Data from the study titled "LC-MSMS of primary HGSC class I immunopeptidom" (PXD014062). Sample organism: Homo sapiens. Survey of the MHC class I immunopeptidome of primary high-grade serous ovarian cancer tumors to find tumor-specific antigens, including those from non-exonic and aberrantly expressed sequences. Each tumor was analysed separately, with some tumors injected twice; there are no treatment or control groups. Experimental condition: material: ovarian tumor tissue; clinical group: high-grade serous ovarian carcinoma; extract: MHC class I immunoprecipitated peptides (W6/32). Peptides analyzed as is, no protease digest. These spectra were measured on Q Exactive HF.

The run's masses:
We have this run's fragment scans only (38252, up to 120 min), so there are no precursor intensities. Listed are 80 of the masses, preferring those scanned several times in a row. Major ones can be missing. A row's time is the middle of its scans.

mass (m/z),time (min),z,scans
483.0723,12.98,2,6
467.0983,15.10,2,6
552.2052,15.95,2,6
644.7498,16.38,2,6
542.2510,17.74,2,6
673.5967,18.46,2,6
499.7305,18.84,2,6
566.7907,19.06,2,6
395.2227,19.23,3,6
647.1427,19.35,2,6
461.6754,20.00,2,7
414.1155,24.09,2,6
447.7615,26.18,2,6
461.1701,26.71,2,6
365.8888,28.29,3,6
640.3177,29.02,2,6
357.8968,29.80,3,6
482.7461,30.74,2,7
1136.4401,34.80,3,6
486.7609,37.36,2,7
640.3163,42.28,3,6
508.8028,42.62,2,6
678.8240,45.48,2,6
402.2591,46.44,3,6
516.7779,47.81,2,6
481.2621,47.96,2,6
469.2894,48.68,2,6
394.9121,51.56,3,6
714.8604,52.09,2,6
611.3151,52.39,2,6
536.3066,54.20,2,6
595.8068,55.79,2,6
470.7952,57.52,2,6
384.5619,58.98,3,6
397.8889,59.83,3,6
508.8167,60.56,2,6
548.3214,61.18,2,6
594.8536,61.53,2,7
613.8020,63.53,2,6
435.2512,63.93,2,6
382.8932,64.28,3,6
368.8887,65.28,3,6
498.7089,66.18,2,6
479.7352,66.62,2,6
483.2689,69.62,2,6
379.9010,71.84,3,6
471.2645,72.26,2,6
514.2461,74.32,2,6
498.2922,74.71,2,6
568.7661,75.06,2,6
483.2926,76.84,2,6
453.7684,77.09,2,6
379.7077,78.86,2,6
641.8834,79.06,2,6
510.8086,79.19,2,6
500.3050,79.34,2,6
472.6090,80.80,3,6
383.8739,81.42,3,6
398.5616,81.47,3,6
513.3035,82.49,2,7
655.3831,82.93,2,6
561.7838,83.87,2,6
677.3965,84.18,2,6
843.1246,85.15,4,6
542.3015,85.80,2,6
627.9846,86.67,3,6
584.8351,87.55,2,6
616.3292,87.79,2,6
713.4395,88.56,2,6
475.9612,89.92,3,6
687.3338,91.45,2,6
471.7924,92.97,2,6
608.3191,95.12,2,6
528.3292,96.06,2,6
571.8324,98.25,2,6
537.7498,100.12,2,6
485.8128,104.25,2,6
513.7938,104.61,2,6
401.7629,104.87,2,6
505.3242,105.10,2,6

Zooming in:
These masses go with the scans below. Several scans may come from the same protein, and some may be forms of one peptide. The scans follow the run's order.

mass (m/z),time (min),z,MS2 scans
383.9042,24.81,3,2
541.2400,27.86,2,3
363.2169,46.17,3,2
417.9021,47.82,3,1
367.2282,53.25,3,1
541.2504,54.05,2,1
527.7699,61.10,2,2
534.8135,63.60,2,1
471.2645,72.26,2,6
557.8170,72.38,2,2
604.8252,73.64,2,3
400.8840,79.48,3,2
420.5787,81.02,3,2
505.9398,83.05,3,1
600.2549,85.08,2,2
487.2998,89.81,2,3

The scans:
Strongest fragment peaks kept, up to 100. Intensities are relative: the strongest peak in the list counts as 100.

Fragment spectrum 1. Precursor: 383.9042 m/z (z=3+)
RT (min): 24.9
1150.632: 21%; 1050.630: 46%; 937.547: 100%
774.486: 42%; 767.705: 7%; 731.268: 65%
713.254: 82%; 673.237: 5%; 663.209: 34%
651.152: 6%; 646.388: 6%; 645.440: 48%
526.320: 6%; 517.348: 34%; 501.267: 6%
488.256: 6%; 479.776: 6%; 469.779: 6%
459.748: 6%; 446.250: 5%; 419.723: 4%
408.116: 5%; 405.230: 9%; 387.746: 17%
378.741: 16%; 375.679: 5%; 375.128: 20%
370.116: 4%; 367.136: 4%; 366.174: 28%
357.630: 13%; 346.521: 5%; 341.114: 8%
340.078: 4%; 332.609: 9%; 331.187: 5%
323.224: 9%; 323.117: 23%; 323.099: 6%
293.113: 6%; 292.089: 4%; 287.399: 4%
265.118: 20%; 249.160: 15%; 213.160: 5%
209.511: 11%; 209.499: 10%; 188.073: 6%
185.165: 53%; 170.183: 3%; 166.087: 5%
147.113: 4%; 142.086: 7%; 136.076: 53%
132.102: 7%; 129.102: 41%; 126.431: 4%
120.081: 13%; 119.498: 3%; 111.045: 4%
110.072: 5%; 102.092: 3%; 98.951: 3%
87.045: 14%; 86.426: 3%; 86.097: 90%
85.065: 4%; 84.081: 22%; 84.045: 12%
Proposed peptide: VIYEKTIRK
Certainty: 99%
Protein: Protein POF1B (POF1B, Q8WVV4)
Labelled peaks: imm. E-H2O 84.045; imm. K-NH3 84.081; imm. L/I 86.097; y1-H2O 129.102; imm. Y 136.076; y1 147.113; a2 185.165; b2 213.160; YE-CO internal 265.118; YE internal 293.113; y5++ 323.224; y6-H2O++ 378.741; y6++ 387.746; y4 517.348; y5 645.440; y6 774.486; y7 937.547; y8 1050.630

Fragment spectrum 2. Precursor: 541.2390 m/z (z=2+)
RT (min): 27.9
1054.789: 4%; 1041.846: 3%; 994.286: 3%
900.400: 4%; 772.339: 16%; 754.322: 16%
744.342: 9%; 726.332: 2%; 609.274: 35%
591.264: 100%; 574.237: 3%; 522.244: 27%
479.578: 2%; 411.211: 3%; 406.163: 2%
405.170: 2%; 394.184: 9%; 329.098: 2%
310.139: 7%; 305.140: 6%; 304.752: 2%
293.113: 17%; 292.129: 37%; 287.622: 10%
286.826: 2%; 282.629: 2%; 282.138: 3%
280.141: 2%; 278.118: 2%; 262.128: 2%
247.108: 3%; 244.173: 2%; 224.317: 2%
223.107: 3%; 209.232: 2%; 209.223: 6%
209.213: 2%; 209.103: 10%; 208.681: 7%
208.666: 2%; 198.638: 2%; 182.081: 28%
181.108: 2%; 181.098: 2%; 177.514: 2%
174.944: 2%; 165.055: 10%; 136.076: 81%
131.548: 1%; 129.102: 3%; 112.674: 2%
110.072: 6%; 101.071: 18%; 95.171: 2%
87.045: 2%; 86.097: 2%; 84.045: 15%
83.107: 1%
Proposed peptide: HAANQSYQY
Certainty: 99%
Protein: Alpha-actinin-4 (ACTN4, O43707)
Labelled peaks: imm. Q-NH3 84.045; imm. Q 101.071; imm. H 110.072; imm. Y 136.076; a2 181.108; y1 182.081; b2 209.103; b3-H2O 262.128; b3 280.141; y2-H2O 292.129; y2-NH3 293.113; b6++ 305.140; y2 310.139; b4 394.184; b5 522.244; b6-H2O 591.264; b6 609.274; a7 744.342; b7-H2O 754.322; b7 772.339; b8 900.400

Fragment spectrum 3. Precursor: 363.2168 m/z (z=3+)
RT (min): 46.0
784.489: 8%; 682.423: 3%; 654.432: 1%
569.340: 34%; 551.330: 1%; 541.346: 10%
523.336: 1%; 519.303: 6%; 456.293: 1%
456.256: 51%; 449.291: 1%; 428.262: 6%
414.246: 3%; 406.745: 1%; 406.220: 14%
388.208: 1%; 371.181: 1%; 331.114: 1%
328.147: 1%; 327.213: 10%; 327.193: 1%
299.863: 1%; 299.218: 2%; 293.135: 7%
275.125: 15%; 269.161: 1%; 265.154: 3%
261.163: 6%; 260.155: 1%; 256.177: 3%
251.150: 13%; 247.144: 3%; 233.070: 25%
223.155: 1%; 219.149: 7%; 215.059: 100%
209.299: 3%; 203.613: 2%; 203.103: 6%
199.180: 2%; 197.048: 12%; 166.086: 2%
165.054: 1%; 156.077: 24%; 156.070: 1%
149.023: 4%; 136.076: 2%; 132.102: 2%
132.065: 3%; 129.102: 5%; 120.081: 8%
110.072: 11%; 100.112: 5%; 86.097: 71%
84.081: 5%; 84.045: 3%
Proposed peptide: RVAELILHH
Certainty: 99%
Protein: Uncharacterized aarF domain-containing protein kinase 2 (ADCK2, Q7Z695)
Labelled peaks: imm. E-H2O 84.045; imm. L/I 86.097; imm. H 110.072; b2-NH3++ 120.081; y1 156.077; y3++ 203.613; LH-CO internal 223.155; LH internal 251.150; b2 256.177; y4++ 260.155; y2-H2O 275.125; y2 293.135; a3 299.218; b3 327.213; y3-H2O 388.208; y3 406.220; a4 428.262; b4 456.256; y4 519.303; a5 541.346; b5-H2O 551.330; b5 569.340; a6 654.432; b6 682.423

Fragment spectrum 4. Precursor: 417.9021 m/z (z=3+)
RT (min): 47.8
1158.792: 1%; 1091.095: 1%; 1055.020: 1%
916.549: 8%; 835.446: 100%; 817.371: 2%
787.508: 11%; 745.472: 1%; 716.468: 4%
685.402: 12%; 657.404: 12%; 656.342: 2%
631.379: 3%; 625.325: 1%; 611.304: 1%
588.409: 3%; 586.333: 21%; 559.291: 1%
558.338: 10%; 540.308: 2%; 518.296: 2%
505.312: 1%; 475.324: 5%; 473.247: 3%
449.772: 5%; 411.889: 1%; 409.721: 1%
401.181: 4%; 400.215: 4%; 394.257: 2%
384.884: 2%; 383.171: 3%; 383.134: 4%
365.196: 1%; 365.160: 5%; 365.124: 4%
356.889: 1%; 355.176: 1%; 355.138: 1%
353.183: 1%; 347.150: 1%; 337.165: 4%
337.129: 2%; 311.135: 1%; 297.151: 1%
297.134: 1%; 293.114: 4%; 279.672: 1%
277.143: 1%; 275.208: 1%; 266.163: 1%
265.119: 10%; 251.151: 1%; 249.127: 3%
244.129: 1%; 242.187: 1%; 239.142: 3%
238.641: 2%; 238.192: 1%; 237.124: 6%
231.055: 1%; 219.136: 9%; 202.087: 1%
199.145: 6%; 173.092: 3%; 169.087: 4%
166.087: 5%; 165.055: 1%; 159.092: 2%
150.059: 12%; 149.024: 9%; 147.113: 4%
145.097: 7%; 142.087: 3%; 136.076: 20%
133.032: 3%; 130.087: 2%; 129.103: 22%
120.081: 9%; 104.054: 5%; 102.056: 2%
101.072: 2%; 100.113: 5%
Proposed peptide: ATYEAGALSLKK
Certainty: 99%
Protein: Alsin (ALS2, Q96Q42)
Labelled peaks: imm. E 102.056; y1-H2O 129.103; y1-NH3 130.087; imm. Y 136.076; a2 145.097; y1 147.113; b2 173.092; y2 275.208; y8++ 394.257; y9-H2O++ 449.772; y4 475.324; y10++ 540.308; y5 588.409; y7 716.468; y8 787.508; y9 916.549

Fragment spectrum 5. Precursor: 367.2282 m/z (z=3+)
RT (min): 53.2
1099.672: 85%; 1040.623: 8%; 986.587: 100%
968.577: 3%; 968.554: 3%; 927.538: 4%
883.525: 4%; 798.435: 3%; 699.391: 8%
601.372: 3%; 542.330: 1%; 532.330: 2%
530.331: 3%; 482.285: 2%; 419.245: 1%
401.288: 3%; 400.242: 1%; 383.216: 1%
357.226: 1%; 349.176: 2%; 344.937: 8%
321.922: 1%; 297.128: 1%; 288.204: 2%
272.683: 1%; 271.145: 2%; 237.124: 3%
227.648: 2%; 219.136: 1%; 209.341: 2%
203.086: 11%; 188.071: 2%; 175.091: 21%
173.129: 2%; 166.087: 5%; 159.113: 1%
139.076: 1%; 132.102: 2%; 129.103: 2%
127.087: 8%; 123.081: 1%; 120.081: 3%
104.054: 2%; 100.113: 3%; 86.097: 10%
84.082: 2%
Proposed peptide: RRSVAELRL
Certainty: 90%
Protein: Sickle tail protein homolog (KIAA1217, Q5T5P2)
Labelled peaks: imm. L/I 86.097; y1 132.102; y2 288.204; b3-NH3 383.216; b3 400.242; y3 401.288; b4-NH3 482.285; y4 530.331; y5 601.372; b6 699.391; b8 968.577; precursor 1099.672

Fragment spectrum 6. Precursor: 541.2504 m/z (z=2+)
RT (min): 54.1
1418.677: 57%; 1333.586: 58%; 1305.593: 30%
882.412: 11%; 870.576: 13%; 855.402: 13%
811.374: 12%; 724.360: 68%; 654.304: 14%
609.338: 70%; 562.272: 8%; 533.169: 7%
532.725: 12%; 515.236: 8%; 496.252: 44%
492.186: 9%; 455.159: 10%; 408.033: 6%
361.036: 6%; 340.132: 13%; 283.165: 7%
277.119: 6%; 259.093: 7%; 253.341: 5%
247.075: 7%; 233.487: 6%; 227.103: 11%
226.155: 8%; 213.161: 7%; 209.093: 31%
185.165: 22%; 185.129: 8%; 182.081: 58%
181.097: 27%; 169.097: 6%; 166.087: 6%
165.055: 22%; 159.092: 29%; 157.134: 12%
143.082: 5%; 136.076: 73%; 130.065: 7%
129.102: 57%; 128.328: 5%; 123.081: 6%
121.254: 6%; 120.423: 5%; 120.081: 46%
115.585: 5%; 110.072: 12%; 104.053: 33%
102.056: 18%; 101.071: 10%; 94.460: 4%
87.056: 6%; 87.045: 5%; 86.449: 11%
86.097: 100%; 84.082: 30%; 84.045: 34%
Proposed peptide: EPMDIRSAY
Certainty: 95%
Protein: Sickle tail protein homolog (KIAA1217, Q5T5P2)
Labelled peaks: imm. E-H2O 84.045; imm. L/I 86.097; a1 102.056; imm. M 104.053; imm. Y 136.076; y1 182.081; b2-H2O 209.093; b2 227.103; MD internal 247.075; b3-H2O 340.132; b4-H2O 455.159; y4 496.252; y5 609.338; y6 724.360; b7-H2O 811.374; y7 855.402; b8-H2O 882.412

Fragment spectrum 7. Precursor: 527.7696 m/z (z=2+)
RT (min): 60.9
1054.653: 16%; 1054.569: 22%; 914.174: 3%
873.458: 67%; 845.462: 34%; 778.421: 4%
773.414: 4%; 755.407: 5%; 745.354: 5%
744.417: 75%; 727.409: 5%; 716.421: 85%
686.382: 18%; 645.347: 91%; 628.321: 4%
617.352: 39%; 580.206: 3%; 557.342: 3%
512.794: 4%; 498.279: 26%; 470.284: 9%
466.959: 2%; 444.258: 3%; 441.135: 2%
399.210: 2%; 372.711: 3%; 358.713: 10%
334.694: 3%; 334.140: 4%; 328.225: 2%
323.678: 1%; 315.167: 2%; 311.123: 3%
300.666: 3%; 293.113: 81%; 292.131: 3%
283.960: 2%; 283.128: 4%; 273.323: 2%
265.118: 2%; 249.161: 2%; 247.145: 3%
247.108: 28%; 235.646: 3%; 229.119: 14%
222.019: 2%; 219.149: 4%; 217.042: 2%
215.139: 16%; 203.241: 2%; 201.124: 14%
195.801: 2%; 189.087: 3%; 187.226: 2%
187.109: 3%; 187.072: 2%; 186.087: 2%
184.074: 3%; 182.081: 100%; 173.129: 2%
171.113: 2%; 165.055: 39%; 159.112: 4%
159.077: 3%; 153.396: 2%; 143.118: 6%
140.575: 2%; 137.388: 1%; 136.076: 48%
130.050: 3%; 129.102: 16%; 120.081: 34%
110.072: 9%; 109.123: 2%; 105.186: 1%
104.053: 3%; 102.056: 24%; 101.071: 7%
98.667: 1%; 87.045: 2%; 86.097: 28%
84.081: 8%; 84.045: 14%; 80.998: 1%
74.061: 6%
Proposed peptide: GRGQVFVEY
Certainty: 99%
Protein: Serine/threonine-protein kinase Kist (UHMK1, Q8TAS1)
Labelled peaks: imm. E-H2O 84.045; imm. Q 101.071; imm. E 102.056; imm. F 120.081; imm. Y 136.076; y1 182.081; GQ internal 186.087; VE-CO internal 201.124; VF-CO internal 219.149; VE internal 229.119; VF internal 247.145; y2-H2O 293.113; y2 311.123; b7++ 372.711; b4 399.210; a5 470.284; b5 498.279; a6 617.352; b6-NH3 628.321; b6 645.347; a7 716.421; b7 744.417; a8 845.462; b8 873.458

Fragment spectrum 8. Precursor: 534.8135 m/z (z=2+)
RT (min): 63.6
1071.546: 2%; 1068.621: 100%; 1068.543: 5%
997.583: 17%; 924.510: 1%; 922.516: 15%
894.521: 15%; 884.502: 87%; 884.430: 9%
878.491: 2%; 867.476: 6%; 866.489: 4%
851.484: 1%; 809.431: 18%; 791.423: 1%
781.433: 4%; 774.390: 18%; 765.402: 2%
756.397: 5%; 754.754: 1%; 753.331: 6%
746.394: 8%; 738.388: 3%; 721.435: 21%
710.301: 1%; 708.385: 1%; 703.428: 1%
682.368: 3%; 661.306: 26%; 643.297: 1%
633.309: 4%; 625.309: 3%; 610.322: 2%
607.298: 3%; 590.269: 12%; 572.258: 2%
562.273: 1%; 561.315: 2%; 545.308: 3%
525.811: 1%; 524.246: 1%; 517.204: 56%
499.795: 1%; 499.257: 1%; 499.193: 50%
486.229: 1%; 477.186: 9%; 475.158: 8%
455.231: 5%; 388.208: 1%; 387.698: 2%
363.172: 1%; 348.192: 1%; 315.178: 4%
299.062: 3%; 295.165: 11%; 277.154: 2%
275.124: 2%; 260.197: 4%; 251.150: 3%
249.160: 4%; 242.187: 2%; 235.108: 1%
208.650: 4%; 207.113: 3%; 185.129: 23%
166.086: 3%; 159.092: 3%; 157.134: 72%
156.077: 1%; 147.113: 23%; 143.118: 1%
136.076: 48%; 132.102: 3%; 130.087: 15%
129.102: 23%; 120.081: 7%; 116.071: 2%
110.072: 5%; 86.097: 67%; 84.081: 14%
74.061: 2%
Proposed peptide: ALYGRFTIK
Certainty: 99%
Protein: Tyrosine-protein kinase Yes (YES1, P07947) (or a close relative)
Labelled peaks: imm. T 74.061; imm. K-NH3 84.081; imm. L/I 86.097; imm. F 120.081; y1-H2O 129.102; y1-NH3 130.087; imm. Y 136.076; y1 147.113; a2 157.134; b2 185.129; y2-H2O 242.187; LY-CO internal 249.160; y2 260.197; LY internal 277.154; b3 348.192; precursor-H2O++ 525.811; b5 561.315; y6-H2O 703.428; b6 708.385; y6 721.435; a7 781.433; b7-H2O 791.423; b7 809.431; y7-H2O 866.489; y7-NH3 867.476; y7 884.502; a8 894.521; b8 922.516; y8 997.583; precursor 1068.621
Probably co-isolated: ALSDHHIYL, charge 2, m/z 534.78; its peaks: y1 132.102; y2 295.165; b5 524.246; y4 545.308; b6 661.306; y5 682.368; b7 774.390; y7 884.430

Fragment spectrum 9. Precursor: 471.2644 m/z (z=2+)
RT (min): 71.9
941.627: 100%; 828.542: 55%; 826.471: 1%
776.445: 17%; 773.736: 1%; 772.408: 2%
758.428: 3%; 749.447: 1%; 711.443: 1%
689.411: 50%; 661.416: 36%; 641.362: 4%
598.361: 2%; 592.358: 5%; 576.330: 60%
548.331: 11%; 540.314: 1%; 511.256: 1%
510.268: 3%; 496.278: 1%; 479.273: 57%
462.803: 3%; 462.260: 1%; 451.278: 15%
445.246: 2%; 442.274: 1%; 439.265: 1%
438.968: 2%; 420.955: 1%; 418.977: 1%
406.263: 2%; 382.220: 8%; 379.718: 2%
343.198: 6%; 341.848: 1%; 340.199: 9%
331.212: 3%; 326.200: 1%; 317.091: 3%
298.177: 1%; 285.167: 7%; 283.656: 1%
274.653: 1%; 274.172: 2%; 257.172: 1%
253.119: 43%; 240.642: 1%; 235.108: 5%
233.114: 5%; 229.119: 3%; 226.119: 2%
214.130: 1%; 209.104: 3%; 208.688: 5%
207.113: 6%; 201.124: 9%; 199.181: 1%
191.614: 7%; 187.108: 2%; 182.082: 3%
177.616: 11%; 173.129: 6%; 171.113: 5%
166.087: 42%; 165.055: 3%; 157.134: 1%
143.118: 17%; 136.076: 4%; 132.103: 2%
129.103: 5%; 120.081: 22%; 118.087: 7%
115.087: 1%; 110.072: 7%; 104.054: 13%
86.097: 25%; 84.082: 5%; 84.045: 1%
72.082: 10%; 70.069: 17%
Proposed peptide: GRAPPPLSF
Certainty: 99%
Protein: Sickle tail protein homolog (KIAA1217, Q5T5P2)
Labelled peaks: imm. L/I 86.097; imm. F 120.081; y1 166.087; LS-CO internal 173.129; b4++ 191.614; LS internal 201.124; b2 214.130; y2-H2O 235.108; y2 253.119; a3 257.172; b3 285.167; PLS internal 298.177; b8-H2O++ 379.718; b4 382.220; y4-H2O 445.246; a5 451.278; precursor-H2O++ 462.260; b5 479.273; a6 548.331; b6 576.330; a7 661.416; b7 689.411; b8-H2O 758.428; b8 776.445

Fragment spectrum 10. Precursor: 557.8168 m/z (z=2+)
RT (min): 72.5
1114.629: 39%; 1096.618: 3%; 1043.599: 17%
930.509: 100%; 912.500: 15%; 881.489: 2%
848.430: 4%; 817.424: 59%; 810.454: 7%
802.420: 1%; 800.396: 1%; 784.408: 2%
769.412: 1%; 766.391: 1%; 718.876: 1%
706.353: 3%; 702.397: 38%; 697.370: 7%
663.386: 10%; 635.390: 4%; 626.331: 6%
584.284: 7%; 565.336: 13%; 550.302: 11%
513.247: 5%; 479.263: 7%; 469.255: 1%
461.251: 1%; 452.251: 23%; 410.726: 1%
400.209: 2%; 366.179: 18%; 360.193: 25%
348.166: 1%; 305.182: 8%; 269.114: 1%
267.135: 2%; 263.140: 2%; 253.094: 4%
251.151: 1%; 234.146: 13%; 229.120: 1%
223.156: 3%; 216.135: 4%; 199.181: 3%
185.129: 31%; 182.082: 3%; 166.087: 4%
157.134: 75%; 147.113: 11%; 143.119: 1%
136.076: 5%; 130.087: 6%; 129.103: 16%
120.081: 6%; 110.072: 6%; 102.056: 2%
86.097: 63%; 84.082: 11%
Proposed peptide: AIIDHIFASK
Certainty: 99%
Protein: Serine/threonine-protein kinase Kist (UHMK1, Q8TAS1)
Labelled peaks: imm. K-NH3 84.082; imm. L/I 86.097; imm. H 110.072; imm. F 120.081; y1-H2O 129.103; y1-NH3 130.087; y1 147.113; a2 157.134; b2 185.129; y2-H2O 216.135; HI-CO internal 223.156; ID internal 229.120; y2 234.146; HI internal 251.151; DH internal 253.094; y3 305.182; IDH internal 366.179; y7-H2O++ 400.209; y4 452.251; HIFA internal 469.255; IIDH internal 479.263; DHIF internal 513.247; b5 550.302; y5 565.336; a6 635.390; b6 663.386; y6 702.397; y7-NH3 800.396; b7 810.454; y7 817.424; b8 881.489; y8-H2O 912.500; y8 930.509; y9 1043.599; precursor 1114.629

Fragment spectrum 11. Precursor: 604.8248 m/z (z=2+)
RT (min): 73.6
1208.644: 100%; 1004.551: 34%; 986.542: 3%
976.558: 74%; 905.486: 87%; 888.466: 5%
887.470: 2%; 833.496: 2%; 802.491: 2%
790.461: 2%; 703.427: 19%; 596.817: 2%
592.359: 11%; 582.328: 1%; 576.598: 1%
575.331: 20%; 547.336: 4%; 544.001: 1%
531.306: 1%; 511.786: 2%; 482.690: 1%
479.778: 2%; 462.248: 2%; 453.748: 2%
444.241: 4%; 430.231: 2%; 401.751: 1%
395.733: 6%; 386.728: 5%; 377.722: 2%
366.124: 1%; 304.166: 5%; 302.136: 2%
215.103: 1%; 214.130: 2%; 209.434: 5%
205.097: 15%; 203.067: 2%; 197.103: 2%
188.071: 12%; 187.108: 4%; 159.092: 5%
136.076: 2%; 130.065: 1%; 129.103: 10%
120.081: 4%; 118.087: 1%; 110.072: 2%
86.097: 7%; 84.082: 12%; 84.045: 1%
Proposed peptide: GRFTIKSDVW
Certainty: 99%
Protein: Tyrosine-protein kinase Yes (YES1, P07947) (or a close relative)
Labelled peaks: imm. K-NH3 84.082; imm. L/I 86.097; imm. F 120.081; imm. W 159.092; DV-CO internal 187.108; b2-NH3 197.103; SD internal 203.067; y1 205.097; b2 214.130; DV internal 215.103; SDV internal 302.136; y2 304.166; b7-H2O++ 386.728; b7++ 395.733; KSDV internal 430.231; b4-H2O 444.241; b4 462.248; a5 547.336; b5 575.331; b6 703.427; b7 790.461; b8-H2O 887.470; b8-NH3 888.466; b8 905.486; a9 976.558; b9-H2O 986.542; b9 1004.551; precursor 1208.644

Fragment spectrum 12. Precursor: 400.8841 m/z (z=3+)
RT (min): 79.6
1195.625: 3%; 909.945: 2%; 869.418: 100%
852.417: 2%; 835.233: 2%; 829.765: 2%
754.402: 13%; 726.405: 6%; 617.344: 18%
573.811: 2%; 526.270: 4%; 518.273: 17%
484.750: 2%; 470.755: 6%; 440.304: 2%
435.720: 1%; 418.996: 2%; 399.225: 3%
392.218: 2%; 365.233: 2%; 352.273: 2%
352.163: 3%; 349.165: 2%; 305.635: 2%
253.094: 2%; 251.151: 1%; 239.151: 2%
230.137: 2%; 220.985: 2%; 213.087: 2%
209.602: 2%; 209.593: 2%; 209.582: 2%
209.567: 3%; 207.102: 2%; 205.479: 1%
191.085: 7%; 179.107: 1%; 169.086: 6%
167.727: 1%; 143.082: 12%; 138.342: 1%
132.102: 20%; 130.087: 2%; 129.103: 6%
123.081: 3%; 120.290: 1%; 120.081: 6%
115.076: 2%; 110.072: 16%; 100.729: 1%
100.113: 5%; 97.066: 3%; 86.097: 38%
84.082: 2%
Proposed peptide: VRFDVHDVTL
Certainty: 99%
Protein: Elongation factor 2 (EEF2, P13639)
Labelled peaks: imm. L/I 86.097; imm. H 110.072; imm. F 120.081; y1 132.102; b2-NH3 239.151; HD internal 253.094; DVH internal 352.163; b8++ 484.750; b4 518.273; b9-H2O++ 526.270; b5 617.344; a6 726.405; b6 754.402; b7 869.418

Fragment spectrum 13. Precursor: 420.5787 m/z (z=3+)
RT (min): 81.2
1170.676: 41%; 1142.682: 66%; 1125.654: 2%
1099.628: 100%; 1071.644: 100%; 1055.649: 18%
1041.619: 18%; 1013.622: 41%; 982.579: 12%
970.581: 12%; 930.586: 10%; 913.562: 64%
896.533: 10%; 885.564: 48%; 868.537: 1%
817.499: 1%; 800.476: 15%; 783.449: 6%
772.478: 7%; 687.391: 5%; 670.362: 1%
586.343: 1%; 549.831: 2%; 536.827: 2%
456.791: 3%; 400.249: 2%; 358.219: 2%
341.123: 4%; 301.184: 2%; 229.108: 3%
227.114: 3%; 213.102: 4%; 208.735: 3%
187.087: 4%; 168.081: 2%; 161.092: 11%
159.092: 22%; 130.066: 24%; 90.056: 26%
Proposed peptide: SRLSRSLLWAA
Certainty: 99%
Protein: Sialomucin core protein 24 (CD164, Q04900)
Labelled peaks: y1 90.056; imm. W 159.092; y2 161.092; b2-NH3 227.114; b6-NH3 670.362; b6 687.391; a7 772.478; b7-NH3 783.449; b7 800.476; a8 885.564; b8-NH3 896.533; b8 913.562; a10 1142.682; b10 1170.676

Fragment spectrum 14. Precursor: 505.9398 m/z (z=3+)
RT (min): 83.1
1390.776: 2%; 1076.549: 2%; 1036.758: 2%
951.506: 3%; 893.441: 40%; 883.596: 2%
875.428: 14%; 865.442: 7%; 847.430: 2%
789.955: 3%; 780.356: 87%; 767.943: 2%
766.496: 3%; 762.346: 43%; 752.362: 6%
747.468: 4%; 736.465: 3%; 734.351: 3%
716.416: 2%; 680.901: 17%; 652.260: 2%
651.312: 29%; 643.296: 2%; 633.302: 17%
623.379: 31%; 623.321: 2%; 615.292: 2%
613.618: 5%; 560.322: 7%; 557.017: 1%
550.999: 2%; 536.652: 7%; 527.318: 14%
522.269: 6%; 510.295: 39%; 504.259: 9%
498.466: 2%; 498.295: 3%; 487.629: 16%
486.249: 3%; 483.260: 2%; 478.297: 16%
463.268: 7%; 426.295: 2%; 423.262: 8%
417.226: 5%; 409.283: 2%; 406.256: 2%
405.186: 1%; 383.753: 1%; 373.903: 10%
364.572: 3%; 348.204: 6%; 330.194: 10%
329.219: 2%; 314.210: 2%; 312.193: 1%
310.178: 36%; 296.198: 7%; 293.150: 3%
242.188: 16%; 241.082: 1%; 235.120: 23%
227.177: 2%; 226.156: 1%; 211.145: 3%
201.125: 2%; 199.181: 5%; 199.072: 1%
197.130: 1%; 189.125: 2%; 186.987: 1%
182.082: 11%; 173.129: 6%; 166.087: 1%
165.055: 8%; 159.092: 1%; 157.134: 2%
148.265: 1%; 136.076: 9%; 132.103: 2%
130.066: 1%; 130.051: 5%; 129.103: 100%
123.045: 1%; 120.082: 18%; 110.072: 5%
Proposed peptide: HPISSEELLSLKY
Certainty: 99%
Protein: Protein C-ets-1 (ETS1, P14921)
Labelled peaks: imm. H 110.072; imm. Y 136.076; IS-CO internal 173.129; y1 182.082; LL-CO internal 199.181; IS internal 201.125; PI internal 211.145; LL internal 227.177; b2 235.120; LK internal 242.188; y2-NH3 293.150; LLS-H2O internal 296.198; y2 310.178; y5++ 312.193; LLS internal 314.210; SLK internal 329.219; b3-H2O 330.194; b3 348.204; b4-H2O 417.226; y3 423.262; b5-H2O 504.259; y4 510.295; b5 522.269; a6 623.321; y5 623.379; b6-H2O 633.302; PISSEE internal 643.296; b6 651.312; y6 736.465; a7 752.362; b7-H2O 762.346; b7 780.356; a8 865.442; b8-H2O 875.428; b8 893.441

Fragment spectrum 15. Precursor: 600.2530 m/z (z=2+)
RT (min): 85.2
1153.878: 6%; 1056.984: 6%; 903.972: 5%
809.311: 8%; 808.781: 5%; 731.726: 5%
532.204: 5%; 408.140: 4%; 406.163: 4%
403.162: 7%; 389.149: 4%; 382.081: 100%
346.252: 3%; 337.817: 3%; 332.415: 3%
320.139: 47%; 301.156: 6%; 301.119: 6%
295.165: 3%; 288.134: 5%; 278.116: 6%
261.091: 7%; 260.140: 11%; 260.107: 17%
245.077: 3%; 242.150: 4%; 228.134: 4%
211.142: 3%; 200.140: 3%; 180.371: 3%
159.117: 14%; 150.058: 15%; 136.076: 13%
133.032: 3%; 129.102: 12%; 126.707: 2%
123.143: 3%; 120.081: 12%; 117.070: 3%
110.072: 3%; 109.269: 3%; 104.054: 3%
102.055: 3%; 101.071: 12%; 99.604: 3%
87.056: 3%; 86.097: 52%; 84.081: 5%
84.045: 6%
Proposed peptide: TWDEYNIQM
Certainty: 95%
Protein: Reticulocalbin-2 (RCN2, Q14257)
Labelled peaks: imm. E-H2O 84.045; imm. L/I 86.097; imm. N 87.056; imm. Q 101.071; imm. E 102.055; imm. M 104.054; imm. Y 136.076; y1 150.058; y2-H2O 260.107; a2 260.140; y2-NH3 261.091; y2 278.116; b2 288.134; b3 403.162; DEY internal 408.140; b4 532.204; b6 809.311

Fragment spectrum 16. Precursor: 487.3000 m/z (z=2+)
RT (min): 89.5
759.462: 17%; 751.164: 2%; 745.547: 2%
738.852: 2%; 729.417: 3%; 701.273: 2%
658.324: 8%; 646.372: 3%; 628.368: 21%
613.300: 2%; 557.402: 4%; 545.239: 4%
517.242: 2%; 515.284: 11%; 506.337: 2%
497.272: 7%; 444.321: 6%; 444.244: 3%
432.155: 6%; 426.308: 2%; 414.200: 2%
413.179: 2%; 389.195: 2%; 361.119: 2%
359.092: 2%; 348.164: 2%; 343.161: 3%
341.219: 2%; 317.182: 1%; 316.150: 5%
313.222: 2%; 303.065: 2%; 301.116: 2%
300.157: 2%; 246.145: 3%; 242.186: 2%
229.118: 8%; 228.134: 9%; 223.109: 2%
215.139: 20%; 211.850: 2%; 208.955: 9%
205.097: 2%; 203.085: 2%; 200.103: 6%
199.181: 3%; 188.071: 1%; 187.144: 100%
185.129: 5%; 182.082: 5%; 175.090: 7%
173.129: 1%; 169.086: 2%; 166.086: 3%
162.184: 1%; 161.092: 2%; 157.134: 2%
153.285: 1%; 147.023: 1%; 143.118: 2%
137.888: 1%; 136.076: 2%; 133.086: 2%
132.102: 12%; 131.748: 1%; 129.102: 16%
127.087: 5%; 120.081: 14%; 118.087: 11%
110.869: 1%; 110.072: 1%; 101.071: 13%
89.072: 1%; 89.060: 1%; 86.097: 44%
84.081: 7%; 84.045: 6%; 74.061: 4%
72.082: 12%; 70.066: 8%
Proposed peptide: TLSDIKALI
Certainty: 70%
Protein: Alpha-actinin-4 (ACTN4, O43707), if the peptide is right
Labelled peaks: a1 74.061; imm. K-NH3 84.081; imm. L/I 86.097; y1 132.102; AL-CO internal 157.134; AL internal 185.129; a2 187.144; b2 215.139; DI internal 229.118; IK internal 242.186; IKA internal 313.222; LSD internal 316.150; y4-H2O 426.308; SDIK internal 444.244; y4 444.321; y5 557.402; b7 729.417; y7 759.462
Probably co-isolated: AMNDILAQV, charge 2, m/z 487.75; its peaks: y1 118.087; b2 203.085; y2 246.145; y3 317.182; b4 432.155; b5 545.239; b6 658.324

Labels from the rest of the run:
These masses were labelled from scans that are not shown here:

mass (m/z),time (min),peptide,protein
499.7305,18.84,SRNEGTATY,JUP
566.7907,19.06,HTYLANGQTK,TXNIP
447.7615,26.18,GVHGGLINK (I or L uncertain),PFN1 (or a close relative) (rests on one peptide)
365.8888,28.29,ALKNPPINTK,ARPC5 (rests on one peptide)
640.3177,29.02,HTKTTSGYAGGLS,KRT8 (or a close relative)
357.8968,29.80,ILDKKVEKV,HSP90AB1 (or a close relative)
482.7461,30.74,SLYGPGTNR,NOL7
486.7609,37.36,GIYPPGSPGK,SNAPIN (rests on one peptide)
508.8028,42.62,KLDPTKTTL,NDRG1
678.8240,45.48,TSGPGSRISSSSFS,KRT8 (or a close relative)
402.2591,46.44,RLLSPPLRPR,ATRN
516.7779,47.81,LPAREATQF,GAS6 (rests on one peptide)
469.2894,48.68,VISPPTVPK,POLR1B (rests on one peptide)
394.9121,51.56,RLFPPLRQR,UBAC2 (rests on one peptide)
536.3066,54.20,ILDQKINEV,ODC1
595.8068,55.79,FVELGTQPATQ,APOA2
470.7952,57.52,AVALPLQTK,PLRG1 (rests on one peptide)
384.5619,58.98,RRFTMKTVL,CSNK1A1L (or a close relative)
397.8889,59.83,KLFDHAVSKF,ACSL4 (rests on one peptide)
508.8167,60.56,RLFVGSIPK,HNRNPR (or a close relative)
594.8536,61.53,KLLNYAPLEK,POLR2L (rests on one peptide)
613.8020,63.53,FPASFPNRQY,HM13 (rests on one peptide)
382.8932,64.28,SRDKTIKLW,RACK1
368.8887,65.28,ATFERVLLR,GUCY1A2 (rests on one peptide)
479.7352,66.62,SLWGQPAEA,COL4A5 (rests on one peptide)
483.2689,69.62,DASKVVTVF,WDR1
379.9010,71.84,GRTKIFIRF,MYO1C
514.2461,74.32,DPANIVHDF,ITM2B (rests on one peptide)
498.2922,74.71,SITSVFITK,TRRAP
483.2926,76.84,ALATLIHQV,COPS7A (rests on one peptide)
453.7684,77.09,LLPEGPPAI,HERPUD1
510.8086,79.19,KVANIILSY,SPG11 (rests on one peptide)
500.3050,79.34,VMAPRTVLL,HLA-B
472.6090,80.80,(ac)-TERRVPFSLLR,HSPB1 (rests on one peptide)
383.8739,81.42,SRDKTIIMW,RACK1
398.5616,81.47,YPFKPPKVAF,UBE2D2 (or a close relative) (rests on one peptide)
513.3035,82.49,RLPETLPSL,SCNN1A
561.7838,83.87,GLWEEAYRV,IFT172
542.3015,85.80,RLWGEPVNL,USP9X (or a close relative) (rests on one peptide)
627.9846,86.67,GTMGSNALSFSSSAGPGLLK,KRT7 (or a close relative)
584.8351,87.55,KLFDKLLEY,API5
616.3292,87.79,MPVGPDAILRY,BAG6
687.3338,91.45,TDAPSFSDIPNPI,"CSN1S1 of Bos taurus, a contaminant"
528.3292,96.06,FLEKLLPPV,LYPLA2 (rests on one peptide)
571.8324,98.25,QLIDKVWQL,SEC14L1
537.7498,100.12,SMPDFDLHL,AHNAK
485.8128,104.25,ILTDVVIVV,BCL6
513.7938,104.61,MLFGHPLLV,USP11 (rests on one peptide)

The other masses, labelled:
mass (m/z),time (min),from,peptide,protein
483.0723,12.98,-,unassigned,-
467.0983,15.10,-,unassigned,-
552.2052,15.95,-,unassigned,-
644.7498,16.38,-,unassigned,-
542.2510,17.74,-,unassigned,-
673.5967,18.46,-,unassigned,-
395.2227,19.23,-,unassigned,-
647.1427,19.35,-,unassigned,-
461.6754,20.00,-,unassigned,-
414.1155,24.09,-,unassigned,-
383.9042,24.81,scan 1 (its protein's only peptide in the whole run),VIYEKTIRK,POF1B (rests on one peptide)
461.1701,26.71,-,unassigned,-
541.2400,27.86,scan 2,HAANQSYQY,ACTN4
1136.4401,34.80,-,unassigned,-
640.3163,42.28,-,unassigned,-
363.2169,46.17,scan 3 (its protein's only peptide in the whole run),RVAELILHH,ADCK2 (rests on one peptide)
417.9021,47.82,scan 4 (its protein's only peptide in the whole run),ATYEAGALSLKK,ALS2 (rests on one peptide)
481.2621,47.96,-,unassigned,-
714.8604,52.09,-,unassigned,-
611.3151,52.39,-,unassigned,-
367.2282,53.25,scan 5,RRSVAELRL,KIAA1217
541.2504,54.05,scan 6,EPMDIRSAY,KIAA1217
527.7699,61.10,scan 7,GRGQVFVEY,UHMK1
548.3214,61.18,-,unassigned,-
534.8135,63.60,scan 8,ALYGRFTIK,YES1 (or a close relative)
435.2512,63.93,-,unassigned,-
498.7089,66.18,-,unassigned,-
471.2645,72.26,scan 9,GRAPPPLSF,KIAA1217
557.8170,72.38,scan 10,AIIDHIFASK,UHMK1
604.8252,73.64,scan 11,GRFTIKSDVW,YES1 (or a close relative)
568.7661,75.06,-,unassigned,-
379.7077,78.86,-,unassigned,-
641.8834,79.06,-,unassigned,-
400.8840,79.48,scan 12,VRFDVHDVTL,EEF2
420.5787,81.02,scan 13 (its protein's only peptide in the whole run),SRLSRSLLWAA,CD164 (rests on one peptide)
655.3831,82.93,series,"likely a PEG-type polymer or detergent, in a series 44.026 Da apart in neutral mass",-
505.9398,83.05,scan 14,HPISSEELLSLKY,ETS1
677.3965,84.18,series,"likely a PEG-type polymer or detergent, in a series 44.026 Da apart in neutral mass",-
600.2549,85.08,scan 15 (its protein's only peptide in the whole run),TWDEYNIQM,RCN2 (rests on one peptide)
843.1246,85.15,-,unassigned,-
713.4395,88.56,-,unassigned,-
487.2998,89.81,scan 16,TLSDIKALI (uncertain),"ACTN4, if the peptide is right"
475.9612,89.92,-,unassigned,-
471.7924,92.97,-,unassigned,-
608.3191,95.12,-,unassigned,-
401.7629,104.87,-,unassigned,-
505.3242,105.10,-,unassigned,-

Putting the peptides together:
- Scans 5, 6 and 9: 3 peptides of Sickle tail protein homolog (KIAA1217, Q5T5P2). These scans cover residues 650-658, 1449-1457 and 1885-1893 of its 1943 residues.
- Scans 7 and 10: 2 peptides of Serine/threonine-protein kinase Kist (UHMK1, Q8TAS1). These scans cover residues 256-265 and 368-376 of its 419 residues.
- Scans 8 and 11: 2 peptides of Tyrosine-protein kinase Yes (YES1, P07947). These scans cover residues 444-456 of its 543 residues. Each could also come from a close relative.